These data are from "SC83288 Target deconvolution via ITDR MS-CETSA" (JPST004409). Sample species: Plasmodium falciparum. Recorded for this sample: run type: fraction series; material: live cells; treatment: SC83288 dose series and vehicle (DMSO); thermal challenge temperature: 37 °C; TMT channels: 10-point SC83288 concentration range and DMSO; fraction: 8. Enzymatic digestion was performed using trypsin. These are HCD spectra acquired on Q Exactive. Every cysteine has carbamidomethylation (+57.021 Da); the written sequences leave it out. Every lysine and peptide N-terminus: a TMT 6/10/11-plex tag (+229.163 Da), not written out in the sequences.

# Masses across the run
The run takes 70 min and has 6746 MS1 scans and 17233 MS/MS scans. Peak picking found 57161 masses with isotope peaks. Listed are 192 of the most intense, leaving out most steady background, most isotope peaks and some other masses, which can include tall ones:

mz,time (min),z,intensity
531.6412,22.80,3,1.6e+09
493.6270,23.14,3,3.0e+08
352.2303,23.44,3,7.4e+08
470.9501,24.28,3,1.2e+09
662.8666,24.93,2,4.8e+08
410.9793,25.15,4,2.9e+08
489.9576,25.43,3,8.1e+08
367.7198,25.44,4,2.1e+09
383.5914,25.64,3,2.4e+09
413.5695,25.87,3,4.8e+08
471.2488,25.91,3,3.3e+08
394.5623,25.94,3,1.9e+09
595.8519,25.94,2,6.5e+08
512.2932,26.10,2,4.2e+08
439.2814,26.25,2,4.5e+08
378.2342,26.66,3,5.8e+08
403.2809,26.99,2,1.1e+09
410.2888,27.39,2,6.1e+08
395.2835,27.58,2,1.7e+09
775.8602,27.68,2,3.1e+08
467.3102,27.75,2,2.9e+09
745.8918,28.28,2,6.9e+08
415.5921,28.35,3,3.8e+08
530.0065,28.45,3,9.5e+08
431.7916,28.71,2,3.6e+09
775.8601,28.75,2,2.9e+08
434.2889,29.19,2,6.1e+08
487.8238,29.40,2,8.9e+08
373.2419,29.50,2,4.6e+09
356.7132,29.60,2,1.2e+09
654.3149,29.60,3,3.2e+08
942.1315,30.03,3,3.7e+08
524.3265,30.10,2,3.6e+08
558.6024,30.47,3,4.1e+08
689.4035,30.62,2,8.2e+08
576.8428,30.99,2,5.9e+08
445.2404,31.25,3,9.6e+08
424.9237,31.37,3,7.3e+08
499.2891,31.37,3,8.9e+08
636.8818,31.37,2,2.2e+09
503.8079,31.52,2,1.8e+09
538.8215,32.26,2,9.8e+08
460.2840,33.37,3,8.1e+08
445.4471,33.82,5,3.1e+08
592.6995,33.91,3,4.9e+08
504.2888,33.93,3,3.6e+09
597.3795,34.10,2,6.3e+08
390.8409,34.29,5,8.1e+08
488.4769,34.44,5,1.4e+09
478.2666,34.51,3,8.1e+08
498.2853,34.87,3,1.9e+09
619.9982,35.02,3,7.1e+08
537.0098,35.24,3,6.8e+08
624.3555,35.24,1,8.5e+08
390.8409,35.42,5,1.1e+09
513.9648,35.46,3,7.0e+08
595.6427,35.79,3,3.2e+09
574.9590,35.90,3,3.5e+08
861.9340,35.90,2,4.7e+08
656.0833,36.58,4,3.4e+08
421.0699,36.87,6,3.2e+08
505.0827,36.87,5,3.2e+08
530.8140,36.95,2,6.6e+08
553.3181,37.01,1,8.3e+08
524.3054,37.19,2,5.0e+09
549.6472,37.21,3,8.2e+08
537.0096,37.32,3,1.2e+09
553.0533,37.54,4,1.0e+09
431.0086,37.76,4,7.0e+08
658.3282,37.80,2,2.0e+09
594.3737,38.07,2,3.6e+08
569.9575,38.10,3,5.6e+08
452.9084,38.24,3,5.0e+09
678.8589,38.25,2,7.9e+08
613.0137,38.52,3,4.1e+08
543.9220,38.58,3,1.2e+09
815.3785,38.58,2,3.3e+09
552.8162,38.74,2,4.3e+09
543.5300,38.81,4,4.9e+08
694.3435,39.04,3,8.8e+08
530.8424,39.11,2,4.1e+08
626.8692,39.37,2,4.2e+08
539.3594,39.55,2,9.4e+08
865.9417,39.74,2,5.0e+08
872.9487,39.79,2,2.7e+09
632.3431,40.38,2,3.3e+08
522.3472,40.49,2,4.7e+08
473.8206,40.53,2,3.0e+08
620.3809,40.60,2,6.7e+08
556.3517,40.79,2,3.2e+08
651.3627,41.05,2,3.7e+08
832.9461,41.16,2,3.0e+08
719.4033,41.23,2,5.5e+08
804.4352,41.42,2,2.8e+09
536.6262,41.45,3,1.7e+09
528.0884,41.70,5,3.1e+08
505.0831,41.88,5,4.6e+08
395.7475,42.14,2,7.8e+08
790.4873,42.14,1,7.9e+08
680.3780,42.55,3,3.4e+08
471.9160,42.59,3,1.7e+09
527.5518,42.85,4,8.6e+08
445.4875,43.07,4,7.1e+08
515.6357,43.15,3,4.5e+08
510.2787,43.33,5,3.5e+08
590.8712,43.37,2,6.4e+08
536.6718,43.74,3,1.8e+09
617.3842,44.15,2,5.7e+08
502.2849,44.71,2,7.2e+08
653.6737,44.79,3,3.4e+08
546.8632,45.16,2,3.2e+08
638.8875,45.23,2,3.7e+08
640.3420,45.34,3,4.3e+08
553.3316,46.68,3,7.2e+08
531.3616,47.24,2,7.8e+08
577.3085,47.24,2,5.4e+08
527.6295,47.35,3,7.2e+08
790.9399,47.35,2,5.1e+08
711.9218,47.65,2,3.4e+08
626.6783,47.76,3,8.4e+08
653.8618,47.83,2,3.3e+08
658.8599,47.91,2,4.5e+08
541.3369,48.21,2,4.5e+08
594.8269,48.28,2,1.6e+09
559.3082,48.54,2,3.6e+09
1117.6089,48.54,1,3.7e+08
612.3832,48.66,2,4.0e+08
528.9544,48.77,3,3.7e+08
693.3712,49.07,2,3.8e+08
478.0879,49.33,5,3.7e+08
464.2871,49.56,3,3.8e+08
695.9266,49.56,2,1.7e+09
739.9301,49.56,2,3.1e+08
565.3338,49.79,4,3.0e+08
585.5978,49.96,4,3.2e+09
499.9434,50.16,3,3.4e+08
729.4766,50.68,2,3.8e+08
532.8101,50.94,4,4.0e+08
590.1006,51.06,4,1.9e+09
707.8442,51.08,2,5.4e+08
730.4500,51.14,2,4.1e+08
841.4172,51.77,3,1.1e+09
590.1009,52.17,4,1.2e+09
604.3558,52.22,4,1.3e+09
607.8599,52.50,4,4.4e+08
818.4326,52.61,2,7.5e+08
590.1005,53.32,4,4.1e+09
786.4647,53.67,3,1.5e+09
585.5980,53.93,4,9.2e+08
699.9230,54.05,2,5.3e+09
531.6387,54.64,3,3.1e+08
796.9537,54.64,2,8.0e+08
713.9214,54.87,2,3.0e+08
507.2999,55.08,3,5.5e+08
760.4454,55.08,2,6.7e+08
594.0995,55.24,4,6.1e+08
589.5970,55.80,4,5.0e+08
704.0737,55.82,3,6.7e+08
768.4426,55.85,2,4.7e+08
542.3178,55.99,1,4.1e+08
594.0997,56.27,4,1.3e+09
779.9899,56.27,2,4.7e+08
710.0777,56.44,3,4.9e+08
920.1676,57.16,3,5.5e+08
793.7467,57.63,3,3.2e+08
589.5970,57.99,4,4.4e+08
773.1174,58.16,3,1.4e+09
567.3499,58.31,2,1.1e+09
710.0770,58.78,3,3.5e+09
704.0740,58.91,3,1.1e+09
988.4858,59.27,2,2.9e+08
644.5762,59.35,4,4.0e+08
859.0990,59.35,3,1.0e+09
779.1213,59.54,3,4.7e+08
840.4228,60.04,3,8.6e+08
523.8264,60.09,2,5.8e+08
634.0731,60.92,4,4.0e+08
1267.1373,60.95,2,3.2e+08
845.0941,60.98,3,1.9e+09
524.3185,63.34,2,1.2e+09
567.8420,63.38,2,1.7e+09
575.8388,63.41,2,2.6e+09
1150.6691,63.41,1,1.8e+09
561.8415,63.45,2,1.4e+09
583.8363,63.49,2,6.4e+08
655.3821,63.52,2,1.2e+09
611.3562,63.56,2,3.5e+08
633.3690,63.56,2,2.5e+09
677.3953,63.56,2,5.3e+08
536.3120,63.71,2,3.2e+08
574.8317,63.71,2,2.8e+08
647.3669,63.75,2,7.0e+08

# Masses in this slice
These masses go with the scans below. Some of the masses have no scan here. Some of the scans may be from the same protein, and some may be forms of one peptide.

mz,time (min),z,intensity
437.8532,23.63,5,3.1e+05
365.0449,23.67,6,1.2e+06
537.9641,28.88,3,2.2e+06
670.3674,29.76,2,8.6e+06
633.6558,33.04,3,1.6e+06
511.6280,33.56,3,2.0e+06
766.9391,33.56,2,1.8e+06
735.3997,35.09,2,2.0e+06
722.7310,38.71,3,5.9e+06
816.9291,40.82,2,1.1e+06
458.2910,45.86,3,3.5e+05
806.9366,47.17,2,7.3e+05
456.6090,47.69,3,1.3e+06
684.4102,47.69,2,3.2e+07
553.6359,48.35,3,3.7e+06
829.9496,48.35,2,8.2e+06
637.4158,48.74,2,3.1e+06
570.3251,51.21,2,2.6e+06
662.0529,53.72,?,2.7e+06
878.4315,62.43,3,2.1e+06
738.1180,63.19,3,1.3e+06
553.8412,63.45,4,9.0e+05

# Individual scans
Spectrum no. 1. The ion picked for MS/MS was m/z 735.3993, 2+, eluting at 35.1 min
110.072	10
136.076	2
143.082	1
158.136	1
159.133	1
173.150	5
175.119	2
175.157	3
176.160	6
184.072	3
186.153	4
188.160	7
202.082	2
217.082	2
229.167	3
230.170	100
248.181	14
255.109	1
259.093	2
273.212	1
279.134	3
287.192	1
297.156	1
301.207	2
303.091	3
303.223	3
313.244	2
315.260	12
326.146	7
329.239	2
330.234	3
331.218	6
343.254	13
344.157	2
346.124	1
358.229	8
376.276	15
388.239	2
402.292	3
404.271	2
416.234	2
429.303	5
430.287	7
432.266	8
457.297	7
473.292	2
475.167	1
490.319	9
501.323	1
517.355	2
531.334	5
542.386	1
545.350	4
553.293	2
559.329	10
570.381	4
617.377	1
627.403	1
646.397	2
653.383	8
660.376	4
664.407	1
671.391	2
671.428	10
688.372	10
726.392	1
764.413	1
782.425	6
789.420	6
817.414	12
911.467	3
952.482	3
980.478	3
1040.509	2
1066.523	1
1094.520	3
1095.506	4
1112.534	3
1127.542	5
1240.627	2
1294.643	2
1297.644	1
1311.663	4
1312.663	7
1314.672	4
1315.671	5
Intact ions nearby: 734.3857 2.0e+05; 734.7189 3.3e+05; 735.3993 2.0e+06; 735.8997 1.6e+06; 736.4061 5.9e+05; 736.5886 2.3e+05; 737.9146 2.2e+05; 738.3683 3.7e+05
Rank 1: LSEEEYNK
Confidence in the match: confident
Ions assigned: 230.170 tag ion; 376.276 y1; 343.254 b1; 315.260 a1; 817.414 b5; 559.329 b3; 688.372 b4; 490.319 y2; 653.383 y3; 430.287 b2; 789.420 a5; 782.425 y4; 1127.542 y7; 531.334 a3; 660.376 a4; 980.478 b6; 952.482 a6; 911.467 y5; 1094.520 b7; 402.292 a2; 136.076 Y immonium; 473.292 y2-NH3; 1040.509 y6; 346.124 internal-SEE; 1066.523 a7; 475.167 internal-SEEE; 764.413 y4-H2O; 726.392 precursor-H2O++

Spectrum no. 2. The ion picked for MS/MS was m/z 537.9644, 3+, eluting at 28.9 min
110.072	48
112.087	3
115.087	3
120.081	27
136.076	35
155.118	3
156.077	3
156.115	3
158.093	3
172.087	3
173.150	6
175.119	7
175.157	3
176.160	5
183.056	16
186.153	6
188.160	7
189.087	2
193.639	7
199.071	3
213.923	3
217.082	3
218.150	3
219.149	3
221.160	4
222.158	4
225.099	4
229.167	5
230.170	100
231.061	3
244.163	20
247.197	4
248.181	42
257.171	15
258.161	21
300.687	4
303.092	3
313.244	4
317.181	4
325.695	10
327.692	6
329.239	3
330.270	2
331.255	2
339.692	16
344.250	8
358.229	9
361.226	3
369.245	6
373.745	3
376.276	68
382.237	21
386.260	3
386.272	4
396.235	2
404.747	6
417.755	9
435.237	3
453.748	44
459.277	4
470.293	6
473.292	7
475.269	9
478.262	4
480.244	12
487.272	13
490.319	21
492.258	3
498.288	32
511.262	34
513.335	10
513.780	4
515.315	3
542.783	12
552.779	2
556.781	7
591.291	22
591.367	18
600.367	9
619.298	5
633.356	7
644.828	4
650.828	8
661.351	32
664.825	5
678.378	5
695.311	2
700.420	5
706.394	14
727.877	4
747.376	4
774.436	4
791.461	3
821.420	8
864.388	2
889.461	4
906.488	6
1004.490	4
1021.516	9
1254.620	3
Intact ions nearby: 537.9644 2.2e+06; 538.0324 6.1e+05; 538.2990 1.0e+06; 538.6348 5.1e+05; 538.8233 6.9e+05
Rank 1: REYIDDTNK
Confidence in the match: confident
Ions assigned: 230.170 tag ion; 376.276 y1; 453.748 b5++; 136.076 Y immonium; 511.262 b6++; 661.351 b3-NH3; 498.288 b2-NH3; 258.161 b2++; 490.319 y2; 591.367 y3; 339.692 b3++; 706.394 y4; 1021.516 b6; 821.420 y5; 473.292 y2-NH3; 193.639 b1++; 906.488 b5; 678.378 b3; 774.436 b4-NH3; 1004.490 b6-NH3; 889.461 b5-NH3; 386.272 b1; 112.087 R-NH3 immonium; 515.315 b2; 791.461 b4; 552.779 b7-H2O++; 396.235 b4++

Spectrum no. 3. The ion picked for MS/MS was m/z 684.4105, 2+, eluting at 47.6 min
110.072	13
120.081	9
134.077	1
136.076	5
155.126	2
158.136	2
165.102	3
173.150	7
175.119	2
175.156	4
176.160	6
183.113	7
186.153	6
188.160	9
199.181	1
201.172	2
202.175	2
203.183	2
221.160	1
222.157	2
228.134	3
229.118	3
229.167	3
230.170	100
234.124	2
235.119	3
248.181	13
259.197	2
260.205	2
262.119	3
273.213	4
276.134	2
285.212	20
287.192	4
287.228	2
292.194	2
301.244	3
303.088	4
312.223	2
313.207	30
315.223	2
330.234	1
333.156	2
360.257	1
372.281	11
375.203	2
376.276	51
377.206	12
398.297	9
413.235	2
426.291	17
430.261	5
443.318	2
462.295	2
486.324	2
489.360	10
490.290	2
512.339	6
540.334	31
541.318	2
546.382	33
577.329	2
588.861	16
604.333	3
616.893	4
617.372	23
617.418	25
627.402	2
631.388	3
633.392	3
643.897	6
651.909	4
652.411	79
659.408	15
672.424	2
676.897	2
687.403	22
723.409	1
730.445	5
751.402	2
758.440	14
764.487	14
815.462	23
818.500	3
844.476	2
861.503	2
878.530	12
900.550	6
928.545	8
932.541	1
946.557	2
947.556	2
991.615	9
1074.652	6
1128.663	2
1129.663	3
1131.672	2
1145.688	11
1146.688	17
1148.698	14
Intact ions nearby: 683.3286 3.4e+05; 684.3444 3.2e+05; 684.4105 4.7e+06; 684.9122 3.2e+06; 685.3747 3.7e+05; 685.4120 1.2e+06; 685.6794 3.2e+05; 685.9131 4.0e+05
Rank 1: M(ox)LNFAGIK
Confidence in the match: confident
Ions assigned: 230.170 tag ion; 652.411 precursor-CH4SO++; 376.276 y1; 546.382 y3; 540.334 b3-CH4SO; 617.418 y4; 815.462 b6-CH4SO; 687.403 b4-CH4SO; 426.291 b2-CH4SO; 758.440 b5-CH4SO; 764.487 y5; 377.206 b1; 878.530 y6; 489.360 y2; 991.615 y7; 120.081 F immonium; 928.545 b7-CH4SO; 604.333 b3; 462.295 a2; 861.503 y6-NH3; 375.203 internal-LNF; 490.290 b2; 751.402 b4; 276.134 internal-FAG; 333.156 internal-NFA; 723.409 a4

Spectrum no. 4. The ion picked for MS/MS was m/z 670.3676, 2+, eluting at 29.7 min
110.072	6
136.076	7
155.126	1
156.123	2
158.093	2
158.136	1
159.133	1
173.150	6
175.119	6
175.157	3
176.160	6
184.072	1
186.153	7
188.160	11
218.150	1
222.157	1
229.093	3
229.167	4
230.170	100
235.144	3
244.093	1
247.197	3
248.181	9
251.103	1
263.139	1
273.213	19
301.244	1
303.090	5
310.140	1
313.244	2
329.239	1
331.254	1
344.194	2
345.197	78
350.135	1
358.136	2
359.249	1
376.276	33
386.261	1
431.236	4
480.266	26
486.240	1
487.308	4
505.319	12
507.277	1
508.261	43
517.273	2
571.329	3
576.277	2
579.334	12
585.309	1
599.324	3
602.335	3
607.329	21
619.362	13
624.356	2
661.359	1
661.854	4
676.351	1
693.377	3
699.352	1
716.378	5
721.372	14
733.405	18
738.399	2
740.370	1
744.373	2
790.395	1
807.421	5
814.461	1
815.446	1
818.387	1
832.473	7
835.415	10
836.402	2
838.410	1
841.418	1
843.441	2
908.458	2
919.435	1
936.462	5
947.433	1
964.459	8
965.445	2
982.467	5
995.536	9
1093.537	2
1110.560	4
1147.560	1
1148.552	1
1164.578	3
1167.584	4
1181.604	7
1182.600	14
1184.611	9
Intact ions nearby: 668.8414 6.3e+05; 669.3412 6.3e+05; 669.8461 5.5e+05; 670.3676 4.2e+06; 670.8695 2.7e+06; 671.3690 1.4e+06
Rank 1: DYVNNEK
Confidence in the match: confident
Ions assigned: 230.170 tag ion; 345.197 b1; 508.261 b2; 376.276 y1; 480.266 a2; 607.329 b3; 733.405 y4; 721.372 b4; 619.362 y3; 579.334 a3; 505.319 y2; 835.415 b5; 995.536 y6; 964.459 b6; 136.076 Y immonium; 832.473 y5; 716.378 y4-NH3; 807.421 a5; 936.462 a6; 661.854 precursor-NH3++; 487.308 y2-H2O; 693.377 a4; 235.144 internal-YV-CO; 602.335 y3-NH3; 229.093 internal-NN; 358.136 internal-NNE; 661.359 precursor-H2O++; 815.446 y5-NH3; 263.139 internal-YV; 818.387 b5-NH3; 947.433 b6-NH3; 244.093 internal-NE; 359.249 y1-NH3; 814.461 y5-H2O

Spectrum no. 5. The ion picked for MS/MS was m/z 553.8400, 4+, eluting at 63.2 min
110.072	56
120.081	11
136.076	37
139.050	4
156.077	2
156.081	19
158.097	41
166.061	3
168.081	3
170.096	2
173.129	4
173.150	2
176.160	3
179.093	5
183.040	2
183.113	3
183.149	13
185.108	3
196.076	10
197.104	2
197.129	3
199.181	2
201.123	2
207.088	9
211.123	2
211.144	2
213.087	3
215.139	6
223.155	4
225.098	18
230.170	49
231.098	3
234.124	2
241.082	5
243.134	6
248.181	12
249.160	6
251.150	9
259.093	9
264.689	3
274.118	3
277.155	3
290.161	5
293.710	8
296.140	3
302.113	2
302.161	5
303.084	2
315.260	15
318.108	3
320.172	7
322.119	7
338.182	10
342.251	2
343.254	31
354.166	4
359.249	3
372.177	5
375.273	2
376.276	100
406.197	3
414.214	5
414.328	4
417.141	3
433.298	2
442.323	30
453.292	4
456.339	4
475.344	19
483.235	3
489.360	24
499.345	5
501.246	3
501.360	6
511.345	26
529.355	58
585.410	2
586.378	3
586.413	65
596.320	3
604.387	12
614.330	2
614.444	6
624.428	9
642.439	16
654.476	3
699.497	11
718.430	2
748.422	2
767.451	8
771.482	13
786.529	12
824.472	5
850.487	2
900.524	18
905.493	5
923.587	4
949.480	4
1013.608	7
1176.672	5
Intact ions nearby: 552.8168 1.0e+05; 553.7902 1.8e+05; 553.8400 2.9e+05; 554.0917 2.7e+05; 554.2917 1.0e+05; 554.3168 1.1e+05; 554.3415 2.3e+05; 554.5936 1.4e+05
Rank 1: IVSIEEIYLHSLPIK
Confidence in the match: confident
Ions assigned: 376.276 y1; 586.413 y3; 529.355 b3; 110.072 H immonium; 230.170 tag ion; 136.076 Y immonium; 343.254 b1; 442.323 b2; 511.345 b3-H2O; 489.360 y2; 225.098 internal-HS; 900.524 b6; 642.439 b4; 315.260 a1; 771.482 b5; 183.149 internal-LP-CO; 786.529 y5; 699.497 y4; 338.182 internal-LHS; 259.093 internal-EE; 251.150 internal-LH; 624.428 b4-H2O; 207.088 internal-HS-H2O; 293.710 y3++; 320.172 internal-LHS-H2O; 1013.608 b7; 243.134 internal-IE; 215.139 internal-IE-CO; 249.160 internal-IY-CO; 501.360 a3; 614.444 a4; 372.177 internal-IEE; 414.214 internal-YLH; 241.082 internal-EE-H2O; 1176.672 b8; 453.292 y6-H2O++; 414.328 a2; 173.129 internal-SI-CO; 923.587 y6; 354.166 internal-IEE-H2O; 223.155 internal-LH-CO; 277.155 internal-IY; 359.249 y1-NH3; 501.246 internal-YLHS; 183.113 internal-SI-H2O; 406.197 internal-EIY; 231.098 internal-EE-CO; 211.144 internal-LP; 201.123 internal-SI; 197.104 internal-HS-CO; 748.422 b11-H2O++

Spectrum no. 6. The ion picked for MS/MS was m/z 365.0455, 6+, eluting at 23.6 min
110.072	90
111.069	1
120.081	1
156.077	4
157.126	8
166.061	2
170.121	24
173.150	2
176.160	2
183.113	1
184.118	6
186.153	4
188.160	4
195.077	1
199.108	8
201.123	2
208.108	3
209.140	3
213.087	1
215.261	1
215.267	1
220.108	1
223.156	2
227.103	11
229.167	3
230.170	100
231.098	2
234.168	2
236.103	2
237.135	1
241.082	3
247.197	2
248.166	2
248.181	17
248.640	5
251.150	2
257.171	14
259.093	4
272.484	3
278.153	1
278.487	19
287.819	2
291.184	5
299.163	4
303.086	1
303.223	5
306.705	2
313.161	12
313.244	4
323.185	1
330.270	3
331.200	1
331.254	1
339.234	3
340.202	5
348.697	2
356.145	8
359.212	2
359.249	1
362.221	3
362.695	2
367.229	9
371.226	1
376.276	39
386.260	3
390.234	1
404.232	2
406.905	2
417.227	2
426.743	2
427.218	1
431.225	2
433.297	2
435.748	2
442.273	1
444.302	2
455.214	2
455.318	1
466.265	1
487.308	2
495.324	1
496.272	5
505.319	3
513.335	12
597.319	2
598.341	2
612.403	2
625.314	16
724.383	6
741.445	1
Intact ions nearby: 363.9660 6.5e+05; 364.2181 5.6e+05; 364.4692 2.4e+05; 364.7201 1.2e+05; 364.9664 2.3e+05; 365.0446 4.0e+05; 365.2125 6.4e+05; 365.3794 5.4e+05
Rank 1: HEEVHKPEEVHK
Confidence in the match: confident
Ions assigned: 230.170 tag ion; 110.072 H immonium; 376.276 y1; 625.314 b3; 257.171 y2++; 513.335 y2; 313.161 b3++; 227.103 internal-PE; 367.229 b1; 356.145 internal-PEE; 199.108 internal-PE-CO; 184.118 b1++; 724.383 b4; 496.272 b2; 248.640 b2++; 259.093 internal-EE; 339.234 a1; 362.221 y4-H2O++; 209.140 internal-VH-CO; 241.082 internal-EE-H2O; 287.819 b5+++; 426.743 y5-H2O++; 362.695 b4++; 455.214 internal-PEEV; 597.319 a3; 231.098 internal-EE-CO; 612.403 y3; 431.225 b5++; 406.905 b6+++; 435.748 y5++; 306.705 y3++; 323.185 y6+++; 442.273 y7+++; 359.249 y1-NH3; 371.226 y4++; 741.445 y4; 237.135 internal-VH; 495.324 y2-H2O; 455.318 internal-KP

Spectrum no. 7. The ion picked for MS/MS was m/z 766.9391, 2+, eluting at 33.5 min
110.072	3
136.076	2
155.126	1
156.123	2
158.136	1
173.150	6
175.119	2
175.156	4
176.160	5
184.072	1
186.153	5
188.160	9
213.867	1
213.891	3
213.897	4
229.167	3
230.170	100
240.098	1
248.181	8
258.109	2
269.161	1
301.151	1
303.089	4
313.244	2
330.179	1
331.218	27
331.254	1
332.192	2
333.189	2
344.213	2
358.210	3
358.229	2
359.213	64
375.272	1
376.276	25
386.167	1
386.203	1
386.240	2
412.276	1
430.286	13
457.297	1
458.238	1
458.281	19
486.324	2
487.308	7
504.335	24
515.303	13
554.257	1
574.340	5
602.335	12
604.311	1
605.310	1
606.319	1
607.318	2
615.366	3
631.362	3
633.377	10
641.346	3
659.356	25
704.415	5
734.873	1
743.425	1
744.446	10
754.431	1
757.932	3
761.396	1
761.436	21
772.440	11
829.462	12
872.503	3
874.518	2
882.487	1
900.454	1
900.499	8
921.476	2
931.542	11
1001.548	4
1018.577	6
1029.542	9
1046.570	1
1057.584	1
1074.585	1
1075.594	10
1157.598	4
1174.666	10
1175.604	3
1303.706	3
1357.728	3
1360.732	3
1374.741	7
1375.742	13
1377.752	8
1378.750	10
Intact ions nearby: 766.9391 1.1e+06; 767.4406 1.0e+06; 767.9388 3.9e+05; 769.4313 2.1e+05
Rank 1: EVGSGIGAEQK
Confidence in the match: confident
Ions assigned: 230.170 tag ion; 359.213 b1; 331.218 a1; 376.276 y1; 659.356 b5; 504.335 y2; 761.436 y5; 458.281 b2; 430.286 a2; 515.303 b3; 602.335 b4; 829.462 b7; 772.440 b6; 931.542 y7; 1075.594 y9; 744.446 a6; 633.377 y3; 1174.666 y10; 1029.542 b9; 900.499 b8; 487.308 a3; 1018.577 y8; 704.415 y4; 574.340 a4; 1157.598 b10; 1001.548 y8-NH3; 757.932 precursor-H2O++; 615.366 y3-H2O; 631.362 a5; 641.346 b5-H2O; 872.503 a8; 486.324 y2-H2O; 874.518 y6; 258.109 internal-EQ; 301.151 internal-VGSG; 743.425 y5-H2O; 1057.584 y9-H2O; 386.167 internal-GAEQ; 882.487 b8-H2O; 754.431 b6-H2O; 240.098 internal-EQ-H2O

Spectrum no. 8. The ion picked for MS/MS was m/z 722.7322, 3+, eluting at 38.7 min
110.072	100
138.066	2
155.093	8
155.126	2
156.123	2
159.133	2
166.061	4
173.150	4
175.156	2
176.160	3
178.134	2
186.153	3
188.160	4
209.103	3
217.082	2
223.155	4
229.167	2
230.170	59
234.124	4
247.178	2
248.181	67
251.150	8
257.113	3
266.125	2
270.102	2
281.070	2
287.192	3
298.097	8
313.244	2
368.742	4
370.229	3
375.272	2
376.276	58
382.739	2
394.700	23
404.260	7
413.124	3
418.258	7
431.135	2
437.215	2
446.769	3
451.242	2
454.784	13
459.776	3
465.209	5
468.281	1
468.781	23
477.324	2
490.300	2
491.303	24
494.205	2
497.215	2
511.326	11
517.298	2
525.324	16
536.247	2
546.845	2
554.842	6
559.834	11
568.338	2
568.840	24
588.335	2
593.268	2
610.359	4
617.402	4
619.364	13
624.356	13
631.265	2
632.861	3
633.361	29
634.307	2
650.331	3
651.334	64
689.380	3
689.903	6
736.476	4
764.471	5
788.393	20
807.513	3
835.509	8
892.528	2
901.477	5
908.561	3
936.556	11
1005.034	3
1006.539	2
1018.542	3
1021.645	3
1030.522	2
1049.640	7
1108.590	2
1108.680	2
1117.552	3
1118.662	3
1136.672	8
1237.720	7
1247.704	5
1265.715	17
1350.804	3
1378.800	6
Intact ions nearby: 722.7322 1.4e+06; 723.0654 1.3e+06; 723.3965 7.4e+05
Rank 1: no reliable match

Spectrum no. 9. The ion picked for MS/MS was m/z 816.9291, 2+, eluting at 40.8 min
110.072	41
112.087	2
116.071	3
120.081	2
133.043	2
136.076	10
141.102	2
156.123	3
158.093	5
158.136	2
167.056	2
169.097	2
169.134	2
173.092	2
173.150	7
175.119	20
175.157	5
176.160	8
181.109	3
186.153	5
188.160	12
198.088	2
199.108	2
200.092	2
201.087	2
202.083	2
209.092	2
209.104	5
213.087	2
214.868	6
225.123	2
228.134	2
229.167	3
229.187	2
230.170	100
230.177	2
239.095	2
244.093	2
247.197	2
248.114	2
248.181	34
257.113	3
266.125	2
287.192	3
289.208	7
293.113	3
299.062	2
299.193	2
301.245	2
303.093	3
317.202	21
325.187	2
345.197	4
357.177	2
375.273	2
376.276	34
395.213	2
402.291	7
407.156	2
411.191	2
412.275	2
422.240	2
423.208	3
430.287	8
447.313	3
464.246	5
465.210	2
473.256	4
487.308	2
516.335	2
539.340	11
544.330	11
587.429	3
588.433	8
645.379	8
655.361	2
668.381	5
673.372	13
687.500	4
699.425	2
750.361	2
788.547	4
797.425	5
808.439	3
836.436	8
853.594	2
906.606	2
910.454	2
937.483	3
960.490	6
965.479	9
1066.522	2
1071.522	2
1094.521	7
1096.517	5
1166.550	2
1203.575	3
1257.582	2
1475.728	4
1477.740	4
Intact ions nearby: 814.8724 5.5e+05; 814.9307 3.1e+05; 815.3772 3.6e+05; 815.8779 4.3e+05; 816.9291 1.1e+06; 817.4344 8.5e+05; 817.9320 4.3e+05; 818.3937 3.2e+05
Rank 1: SLNEYEEYK
Confidence in the match: confident
Ions assigned: 230.170 tag ion; 376.276 y1; 317.202 b1; 673.372 b4; 544.330 b3; 539.340 y2; 136.076 Y immonium; 965.479 b6; 430.287 b2; 836.436 b5; 645.379 a4; 1094.521 b7; 402.291 a2; 289.208 a1; 960.490 y5; 668.381 y3; 797.425 y4; 937.483 a6; 1203.575 y7; 808.439 a5; 516.335 a3; 357.177 internal-LNE; 407.156 internal-NEY; 1257.582 b8; 1066.522 a7; 412.275 b2-H2O; 1071.522 y6-H2O; 655.361 b4-H2O

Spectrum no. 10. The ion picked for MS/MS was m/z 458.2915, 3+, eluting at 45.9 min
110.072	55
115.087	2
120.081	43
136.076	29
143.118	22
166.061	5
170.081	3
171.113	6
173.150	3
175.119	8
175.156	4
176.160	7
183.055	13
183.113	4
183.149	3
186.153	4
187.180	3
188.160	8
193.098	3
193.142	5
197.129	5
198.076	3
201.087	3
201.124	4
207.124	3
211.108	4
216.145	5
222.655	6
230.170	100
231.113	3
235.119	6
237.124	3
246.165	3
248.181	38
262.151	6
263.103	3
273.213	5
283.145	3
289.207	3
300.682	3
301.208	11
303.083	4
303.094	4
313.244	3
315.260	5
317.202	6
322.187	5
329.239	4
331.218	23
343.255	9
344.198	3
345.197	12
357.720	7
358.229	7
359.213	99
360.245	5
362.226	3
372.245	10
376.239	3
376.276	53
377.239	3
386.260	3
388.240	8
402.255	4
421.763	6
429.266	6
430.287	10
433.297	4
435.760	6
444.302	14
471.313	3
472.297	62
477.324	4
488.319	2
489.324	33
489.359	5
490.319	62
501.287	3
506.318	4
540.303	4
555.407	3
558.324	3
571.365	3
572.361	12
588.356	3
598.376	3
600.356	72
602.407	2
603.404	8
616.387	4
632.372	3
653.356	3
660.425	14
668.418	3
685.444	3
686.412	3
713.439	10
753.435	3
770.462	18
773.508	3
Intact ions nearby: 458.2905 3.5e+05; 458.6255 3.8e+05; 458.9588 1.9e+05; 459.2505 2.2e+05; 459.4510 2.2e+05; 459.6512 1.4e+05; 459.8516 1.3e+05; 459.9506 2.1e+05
Rank 1: EIQLGLNK
Confidence in the match: fairly confident
Ions assigned: 230.170 tag ion; 359.213 b1; 600.356 b3; 472.297 b2; 490.319 y2; 376.276 y1; 331.218 a1; 770.462 b5; 660.425 y4; 444.302 a2; 572.361 a3; 713.439 b4; 603.404 y3; 753.435 b5-NH3; 773.508 y5; 685.444 a4

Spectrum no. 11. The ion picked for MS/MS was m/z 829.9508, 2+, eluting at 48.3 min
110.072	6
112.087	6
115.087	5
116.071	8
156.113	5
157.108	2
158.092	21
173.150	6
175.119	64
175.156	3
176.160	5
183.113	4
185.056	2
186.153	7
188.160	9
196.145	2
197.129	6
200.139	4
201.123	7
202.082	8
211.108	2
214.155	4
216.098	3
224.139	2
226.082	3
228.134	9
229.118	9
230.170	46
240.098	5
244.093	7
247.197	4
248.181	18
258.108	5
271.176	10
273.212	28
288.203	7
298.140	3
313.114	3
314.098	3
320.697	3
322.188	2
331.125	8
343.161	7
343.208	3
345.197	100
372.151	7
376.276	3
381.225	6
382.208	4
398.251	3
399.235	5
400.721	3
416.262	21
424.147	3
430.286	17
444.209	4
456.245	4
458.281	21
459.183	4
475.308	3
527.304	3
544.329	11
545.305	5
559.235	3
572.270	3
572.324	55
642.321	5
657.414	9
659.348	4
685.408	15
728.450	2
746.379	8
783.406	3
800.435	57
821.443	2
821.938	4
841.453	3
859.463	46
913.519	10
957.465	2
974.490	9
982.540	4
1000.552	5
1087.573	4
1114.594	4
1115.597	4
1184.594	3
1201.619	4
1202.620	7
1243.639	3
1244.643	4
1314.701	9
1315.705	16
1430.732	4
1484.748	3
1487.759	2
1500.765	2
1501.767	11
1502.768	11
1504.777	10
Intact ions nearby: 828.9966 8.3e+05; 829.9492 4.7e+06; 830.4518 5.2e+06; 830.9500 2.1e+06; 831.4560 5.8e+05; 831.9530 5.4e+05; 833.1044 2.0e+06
Rank 1: DLNIDLSNEQIR
Confidence in the match: confident
Ions assigned: 345.197 b1; 175.119 y1; 800.435 b5; 572.324 b3; 859.463 y7; 230.170 tag ion; 458.281 b2; 158.092 y1-NH3; 416.262 y3; 430.286 a2; 685.408 b4; 544.329 a3; 913.519 b6; 271.176 y2-NH3; 1314.701 y11; 974.490 y8; 657.414 a4; 228.134 internal-LN; 229.118 internal-ID; 331.125 internal-SNE; 202.082 internal-SN; 746.379 y6; 288.203 y2; 201.123 internal-LS; 343.161 internal-NID; 372.151 internal-NEQ; 244.093 internal-NE; 112.087 R-NH3 immonium; 258.108 internal-EQ; 642.321 y5-NH3; 545.305 y4; 240.098 internal-EQ-H2O; 1000.552 b7; 399.235 y3-NH3; 1201.619 y10; 459.183 internal-SNEQ; 456.245 internal-LNID; 444.209 internal-LSNE; 1087.573 y9; 821.938 precursor-NH3++ M+1; 1115.597 b8 M+1; 200.139 internal-LN-CO; 659.348 y5; 183.113 internal-LS-H2O; 982.540 b7-H2O; 1244.643 b9 M+1; 1114.594 b8; 841.453 y7-H2O; 783.406 b5-NH3; 398.251 y3-H2O; 226.082 internal-NE-H2O; 313.114 internal-SNE-H2O; 1184.594 y10-NH3; 1243.639 b9; 216.098 internal-NE-CO; 157.108 y1-H2O; 821.443 precursor-NH3++; 957.465 y8-NH3

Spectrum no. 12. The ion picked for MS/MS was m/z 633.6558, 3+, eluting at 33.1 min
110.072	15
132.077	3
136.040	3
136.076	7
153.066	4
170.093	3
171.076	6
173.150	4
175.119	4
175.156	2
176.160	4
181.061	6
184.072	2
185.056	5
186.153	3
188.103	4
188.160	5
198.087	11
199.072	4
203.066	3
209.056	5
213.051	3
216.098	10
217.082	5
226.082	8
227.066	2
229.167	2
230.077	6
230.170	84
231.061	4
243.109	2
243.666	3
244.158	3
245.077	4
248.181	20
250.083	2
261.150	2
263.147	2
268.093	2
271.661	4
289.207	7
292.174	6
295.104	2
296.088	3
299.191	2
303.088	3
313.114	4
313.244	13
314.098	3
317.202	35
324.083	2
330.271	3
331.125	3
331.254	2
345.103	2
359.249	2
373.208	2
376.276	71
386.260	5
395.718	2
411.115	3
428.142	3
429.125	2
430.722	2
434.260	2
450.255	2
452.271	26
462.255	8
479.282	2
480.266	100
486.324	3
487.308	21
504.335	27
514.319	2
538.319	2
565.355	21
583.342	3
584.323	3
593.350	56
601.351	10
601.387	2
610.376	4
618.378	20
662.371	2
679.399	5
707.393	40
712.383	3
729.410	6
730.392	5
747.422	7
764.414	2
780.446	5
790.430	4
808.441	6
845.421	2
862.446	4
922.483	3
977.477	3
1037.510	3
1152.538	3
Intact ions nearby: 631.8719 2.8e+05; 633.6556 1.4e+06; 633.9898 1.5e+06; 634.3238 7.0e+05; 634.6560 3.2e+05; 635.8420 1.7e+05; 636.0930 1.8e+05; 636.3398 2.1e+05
Rank 1: SYINTNDDENQK
Confidence in the match: confident
Ions assigned: 480.266 b2; 230.170 tag ion; 376.276 y1; 593.350 b3; 707.393 b4; 317.202 b1; 504.335 y2; 452.271 a2; 487.308 y2-NH3; 565.355 a3; 618.378 y3; 198.087 internal-NT-H2O; 601.351 y3-NH3; 216.098 internal-NT; 462.255 b2-H2O; 747.422 y4; 289.207 a1; 136.076 Y immonium; 230.077 internal-ND; 808.441 b5; 729.410 y4-H2O; 679.399 a4; 730.392 y4-NH3; 217.082 internal-DE-CO; 780.446 a5; 245.077 internal-DE; 862.446 y5; 188.103 internal-NT-CO; 231.061 internal-DD; 313.114 internal-TND-H2O; 790.430 b5-H2O; 486.324 y2-H2O; 244.158 y2-NH3++; 977.477 y6; 1152.538 b8; 922.483 b6; 1037.510 b7; 331.125 internal-TND; 203.066 internal-DD-CO; 345.103 internal-NDD; 227.066 internal-DE-H2O; 359.249 y1-NH3; 243.109 internal-NQ; 845.421 y5-NH3

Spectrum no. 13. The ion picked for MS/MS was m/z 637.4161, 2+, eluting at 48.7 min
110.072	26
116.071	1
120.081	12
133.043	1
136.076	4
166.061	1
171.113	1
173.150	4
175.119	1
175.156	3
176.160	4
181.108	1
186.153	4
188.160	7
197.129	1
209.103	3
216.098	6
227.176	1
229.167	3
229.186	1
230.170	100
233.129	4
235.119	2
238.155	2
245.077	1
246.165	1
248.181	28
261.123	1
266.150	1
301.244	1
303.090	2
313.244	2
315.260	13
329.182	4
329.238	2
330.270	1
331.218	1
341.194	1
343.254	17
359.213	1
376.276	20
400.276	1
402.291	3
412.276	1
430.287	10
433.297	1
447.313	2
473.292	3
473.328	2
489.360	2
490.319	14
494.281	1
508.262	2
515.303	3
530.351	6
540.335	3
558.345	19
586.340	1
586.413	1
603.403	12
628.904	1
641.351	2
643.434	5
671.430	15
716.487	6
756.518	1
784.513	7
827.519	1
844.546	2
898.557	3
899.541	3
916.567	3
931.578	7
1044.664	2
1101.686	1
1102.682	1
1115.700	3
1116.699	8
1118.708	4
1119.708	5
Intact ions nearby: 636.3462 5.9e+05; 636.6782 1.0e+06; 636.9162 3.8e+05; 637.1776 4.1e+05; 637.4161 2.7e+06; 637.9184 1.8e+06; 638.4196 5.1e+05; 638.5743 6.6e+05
Rank 1: LSQLLNK
Confidence in the match: confident
Ions assigned: 230.170 tag ion; 376.276 y1; 558.345 b3; 343.254 b1; 671.430 b4; 490.319 y2; 315.260 a1; 603.403 y3; 430.287 b2; 784.513 b5; 931.578 y6; 716.487 y4; 530.351 a3; 643.434 a4; 329.182 internal-SQL; 898.557 b6; 540.335 b3-H2O; 402.291 a2; 473.292 y2-NH3; 844.546 y5; 628.904 precursor-NH3++; 756.518 a5; 412.276 b2-H2O; 827.519 y5-NH3

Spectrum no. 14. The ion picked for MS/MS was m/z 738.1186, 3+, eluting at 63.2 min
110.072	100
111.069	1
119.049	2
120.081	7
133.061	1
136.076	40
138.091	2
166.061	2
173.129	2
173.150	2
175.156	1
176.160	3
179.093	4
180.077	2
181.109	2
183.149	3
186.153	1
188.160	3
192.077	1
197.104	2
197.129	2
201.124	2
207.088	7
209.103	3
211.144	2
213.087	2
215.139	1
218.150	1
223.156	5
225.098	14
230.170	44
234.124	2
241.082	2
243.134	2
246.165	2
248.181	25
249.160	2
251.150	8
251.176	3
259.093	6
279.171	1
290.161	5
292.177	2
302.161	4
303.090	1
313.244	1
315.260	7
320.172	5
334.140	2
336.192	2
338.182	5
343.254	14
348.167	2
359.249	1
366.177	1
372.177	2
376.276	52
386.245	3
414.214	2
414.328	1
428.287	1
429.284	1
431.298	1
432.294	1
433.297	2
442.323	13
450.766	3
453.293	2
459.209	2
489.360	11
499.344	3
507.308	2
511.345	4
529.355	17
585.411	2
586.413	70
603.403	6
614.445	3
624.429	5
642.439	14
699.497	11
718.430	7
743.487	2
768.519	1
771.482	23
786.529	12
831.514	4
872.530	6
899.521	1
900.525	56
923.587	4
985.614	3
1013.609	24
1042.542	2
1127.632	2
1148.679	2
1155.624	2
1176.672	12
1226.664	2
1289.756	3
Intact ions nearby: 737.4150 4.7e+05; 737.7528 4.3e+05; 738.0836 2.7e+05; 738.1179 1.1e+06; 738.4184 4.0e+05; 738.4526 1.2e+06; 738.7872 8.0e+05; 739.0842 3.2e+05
Same neutral mass as scan 5, at another charge and at about the same time. The peaks in common include that scan's b7, b8, y1, y2, y3, y4, y5 and y6.
Rank 1: IVSIEEIYLHSLPIK
Confidence in the match: confident
Ions assigned: 110.072 H immonium; 586.413 y3; 900.525 b6; 376.276 y1; 230.170 tag ion; 136.076 Y immonium; 1013.609 b7; 771.482 b5; 529.355 b3; 642.439 b4; 225.098 internal-HS; 343.254 b1; 442.323 b2; 786.529 y5; 1176.672 b8; 699.497 y4; 489.360 y2; 251.150 internal-LH; 207.088 internal-HS-H2O; 315.260 a1; 259.093 internal-EE; 872.530 a6; 338.182 internal-LHS; 223.156 internal-LH-CO; 320.172 internal-LHS-H2O; 624.429 b4-H2O; 923.587 y6; 511.345 b3-H2O; 985.614 a7; 183.149 internal-LP-CO; 1289.756 b9; 614.445 a4; 201.124 internal-SI; 197.104 internal-HS-CO; 1148.679 a8; 173.129 internal-SI-CO; 241.082 internal-EE-H2O; 743.487 a5; 243.134 internal-IE; 453.293 y6-H2O++; 414.214 internal-YLH; 372.177 internal-IEE; 211.144 internal-LP; 459.209 internal-SIEE; 359.249 y1-NH3; 768.519 y5-H2O; 215.139 internal-IE-CO; 414.328 a2

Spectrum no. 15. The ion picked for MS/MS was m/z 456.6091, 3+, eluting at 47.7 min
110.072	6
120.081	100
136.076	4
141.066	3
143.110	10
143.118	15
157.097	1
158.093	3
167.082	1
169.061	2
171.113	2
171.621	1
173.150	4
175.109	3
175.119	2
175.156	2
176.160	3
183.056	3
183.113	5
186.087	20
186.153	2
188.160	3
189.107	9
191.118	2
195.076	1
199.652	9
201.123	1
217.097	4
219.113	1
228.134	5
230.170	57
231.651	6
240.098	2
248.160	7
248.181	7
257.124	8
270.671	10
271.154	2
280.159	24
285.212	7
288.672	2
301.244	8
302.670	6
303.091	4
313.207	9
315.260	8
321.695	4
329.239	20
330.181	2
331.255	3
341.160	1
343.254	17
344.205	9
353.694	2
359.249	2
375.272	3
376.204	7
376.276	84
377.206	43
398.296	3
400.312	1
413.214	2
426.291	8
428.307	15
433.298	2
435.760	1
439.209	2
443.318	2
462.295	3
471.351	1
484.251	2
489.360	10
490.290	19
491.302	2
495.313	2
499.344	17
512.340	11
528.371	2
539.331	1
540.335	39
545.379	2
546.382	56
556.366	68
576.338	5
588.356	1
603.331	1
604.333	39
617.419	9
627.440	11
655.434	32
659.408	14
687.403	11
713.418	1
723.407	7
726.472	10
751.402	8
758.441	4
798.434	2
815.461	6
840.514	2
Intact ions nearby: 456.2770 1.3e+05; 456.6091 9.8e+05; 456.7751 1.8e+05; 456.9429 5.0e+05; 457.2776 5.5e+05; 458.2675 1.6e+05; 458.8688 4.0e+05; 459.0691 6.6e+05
Same neutral mass as scan 3, at another charge and at about the same time. The peaks in common include that scan's b1, b2, b3, b4, y1, y2, y3 and y4.
Rank 1: M(ox)LNFAGIK
Confidence in the match: confident
Ions assigned: 120.081 F immonium; 376.276 y1; 230.170 tag ion; 546.382 y3; 377.206 b1; 540.335 b3-CH4SO; 604.333 b3; 490.290 b2; 687.403 b4-CH4SO; 489.360 y2; 617.419 y4; 751.402 b4; 426.291 b2-CH4SO; 723.407 a4; 815.461 b6-CH4SO; 576.338 a3; 758.441 b5-CH4SO; 462.295 a2; 359.249 y1-NH3; 528.371 y3-H2O; 471.351 y2-H2O

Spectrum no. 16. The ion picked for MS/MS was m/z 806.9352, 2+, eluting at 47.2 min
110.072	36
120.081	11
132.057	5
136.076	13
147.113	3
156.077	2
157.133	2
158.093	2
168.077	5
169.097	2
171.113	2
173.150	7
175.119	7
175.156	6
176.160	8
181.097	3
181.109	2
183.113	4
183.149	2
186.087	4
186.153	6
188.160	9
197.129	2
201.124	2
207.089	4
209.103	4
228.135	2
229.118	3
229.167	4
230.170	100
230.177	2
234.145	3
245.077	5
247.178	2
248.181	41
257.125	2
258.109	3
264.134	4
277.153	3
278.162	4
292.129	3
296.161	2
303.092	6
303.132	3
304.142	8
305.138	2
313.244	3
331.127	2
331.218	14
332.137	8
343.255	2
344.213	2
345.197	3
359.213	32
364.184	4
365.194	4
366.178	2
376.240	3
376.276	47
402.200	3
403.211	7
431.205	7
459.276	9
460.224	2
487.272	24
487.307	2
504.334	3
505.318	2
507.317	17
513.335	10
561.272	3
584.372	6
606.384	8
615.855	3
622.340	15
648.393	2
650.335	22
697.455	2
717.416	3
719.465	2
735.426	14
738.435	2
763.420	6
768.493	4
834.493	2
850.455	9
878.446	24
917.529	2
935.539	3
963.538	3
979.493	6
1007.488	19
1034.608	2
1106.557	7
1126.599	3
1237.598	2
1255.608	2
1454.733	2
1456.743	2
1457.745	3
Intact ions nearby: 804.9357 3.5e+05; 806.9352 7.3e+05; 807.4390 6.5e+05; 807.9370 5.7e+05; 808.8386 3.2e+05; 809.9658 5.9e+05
Rank 1: EQYIN(deam)EVMK
Confidence in the match: confident
Ions assigned: 230.170 tag ion; 376.276 y1; 359.213 b1; 878.446 b5; 487.272 b2; 650.335 b3; 1007.488 b6; 507.317 y2; 622.340 a3; 331.218 a1; 735.426 y4; 136.076 Y immonium; 459.276 a2; 850.455 y5; 606.384 y3; 1106.557 b7; 763.420 b4; 979.493 a6; 963.538 y6; 1126.599 y7; 717.416 y4-H2O; 1237.598 b8

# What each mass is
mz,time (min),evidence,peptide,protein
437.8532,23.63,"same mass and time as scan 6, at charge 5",HEEVHKPEEVHK,Parasite-infected erythrocyte surface protein (Q8I488)
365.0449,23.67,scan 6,HEEVHKPEEVHK,Parasite-infected erythrocyte surface protein (Q8I488)
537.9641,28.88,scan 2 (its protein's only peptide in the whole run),REYIDDTNK,phosphoinositide 5-phosphatase (Q8IC15) (rests on one peptide)
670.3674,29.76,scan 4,DYVNNEK,Serine/threonine-protein phosphatase (Q8ILL9)
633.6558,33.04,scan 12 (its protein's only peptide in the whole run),SYINTNDDENQK,Uncharacterized protein (Q8I202) (rests on one peptide)
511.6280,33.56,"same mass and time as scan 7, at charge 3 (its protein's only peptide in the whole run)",EVGSGIGAEQK,Putative papain-like cysteine prorease (A0A0E3VL23) (rests on one peptide)
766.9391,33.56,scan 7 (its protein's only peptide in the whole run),EVGSGIGAEQK,Putative papain-like cysteine prorease (A0A0E3VL23) (rests on one peptide)
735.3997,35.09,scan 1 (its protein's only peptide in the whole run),LSEEEYNK,Uncharacterized protein (C6KT90) (rests on one peptide)
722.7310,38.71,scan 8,unassigned,-
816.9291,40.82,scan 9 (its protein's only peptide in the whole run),SLNEYEEYK,Uncharacterized protein (A0A146LZZ4) (rests on one peptide)
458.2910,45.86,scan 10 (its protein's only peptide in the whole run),EIQLGLNK,"NADPH:adrenodoxin oxidoreductase, mitochondrial (Q8IHW9) (rests on one peptide)"
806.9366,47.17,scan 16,EQYIN(deam)EVMK,Parasite-infected erythrocyte surface protein (Q8I488)
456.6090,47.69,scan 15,M(ox)LNFAGIK,Small ribosomal subunit protein uS5 (Q8IL02)
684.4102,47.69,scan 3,M(ox)LNFAGIK,Small ribosomal subunit protein uS5 (Q8IL02)
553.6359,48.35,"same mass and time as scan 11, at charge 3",DLNIDLSNEQIR,Serine/threonine-protein phosphatase (Q8ILL9)
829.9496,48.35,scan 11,DLNIDLSNEQIR,Serine/threonine-protein phosphatase (Q8ILL9)
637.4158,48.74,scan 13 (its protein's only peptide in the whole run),LSQLLNK,Eukaryotic translation initiation factor 3 subunit E (Q8I3I5) (rests on one peptide)
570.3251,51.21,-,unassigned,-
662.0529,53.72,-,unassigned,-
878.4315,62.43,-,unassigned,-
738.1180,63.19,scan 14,IVSIEEIYLHSLPIK,Small ribosomal subunit protein uS5 (Q8IL02)
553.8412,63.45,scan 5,IVSIEEIYLHSLPIK,Small ribosomal subunit protein uS5 (Q8IL02)

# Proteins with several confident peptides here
- Scans 3, 5, 14 and 15: 2 peptides of Small ribosomal subunit protein uS5 (PF3D7_1447000, Q8IL02). These scans cover residues 56-70 and 199-206 of its 272 residues.
- Scans 4 and 11: 2 peptides of Serine/threonine-protein phosphatase (PF3D7_1423300, Q8ILL9). These scans cover residues 673-684 and 727-733 of its 959 residues.
- Scans 6 and 16: 2 peptides of Parasite-infected erythrocyte surface protein (PF3D7_0501200, Q8I488). These scans cover residues 227-238 and 345-353 of its 408 residues.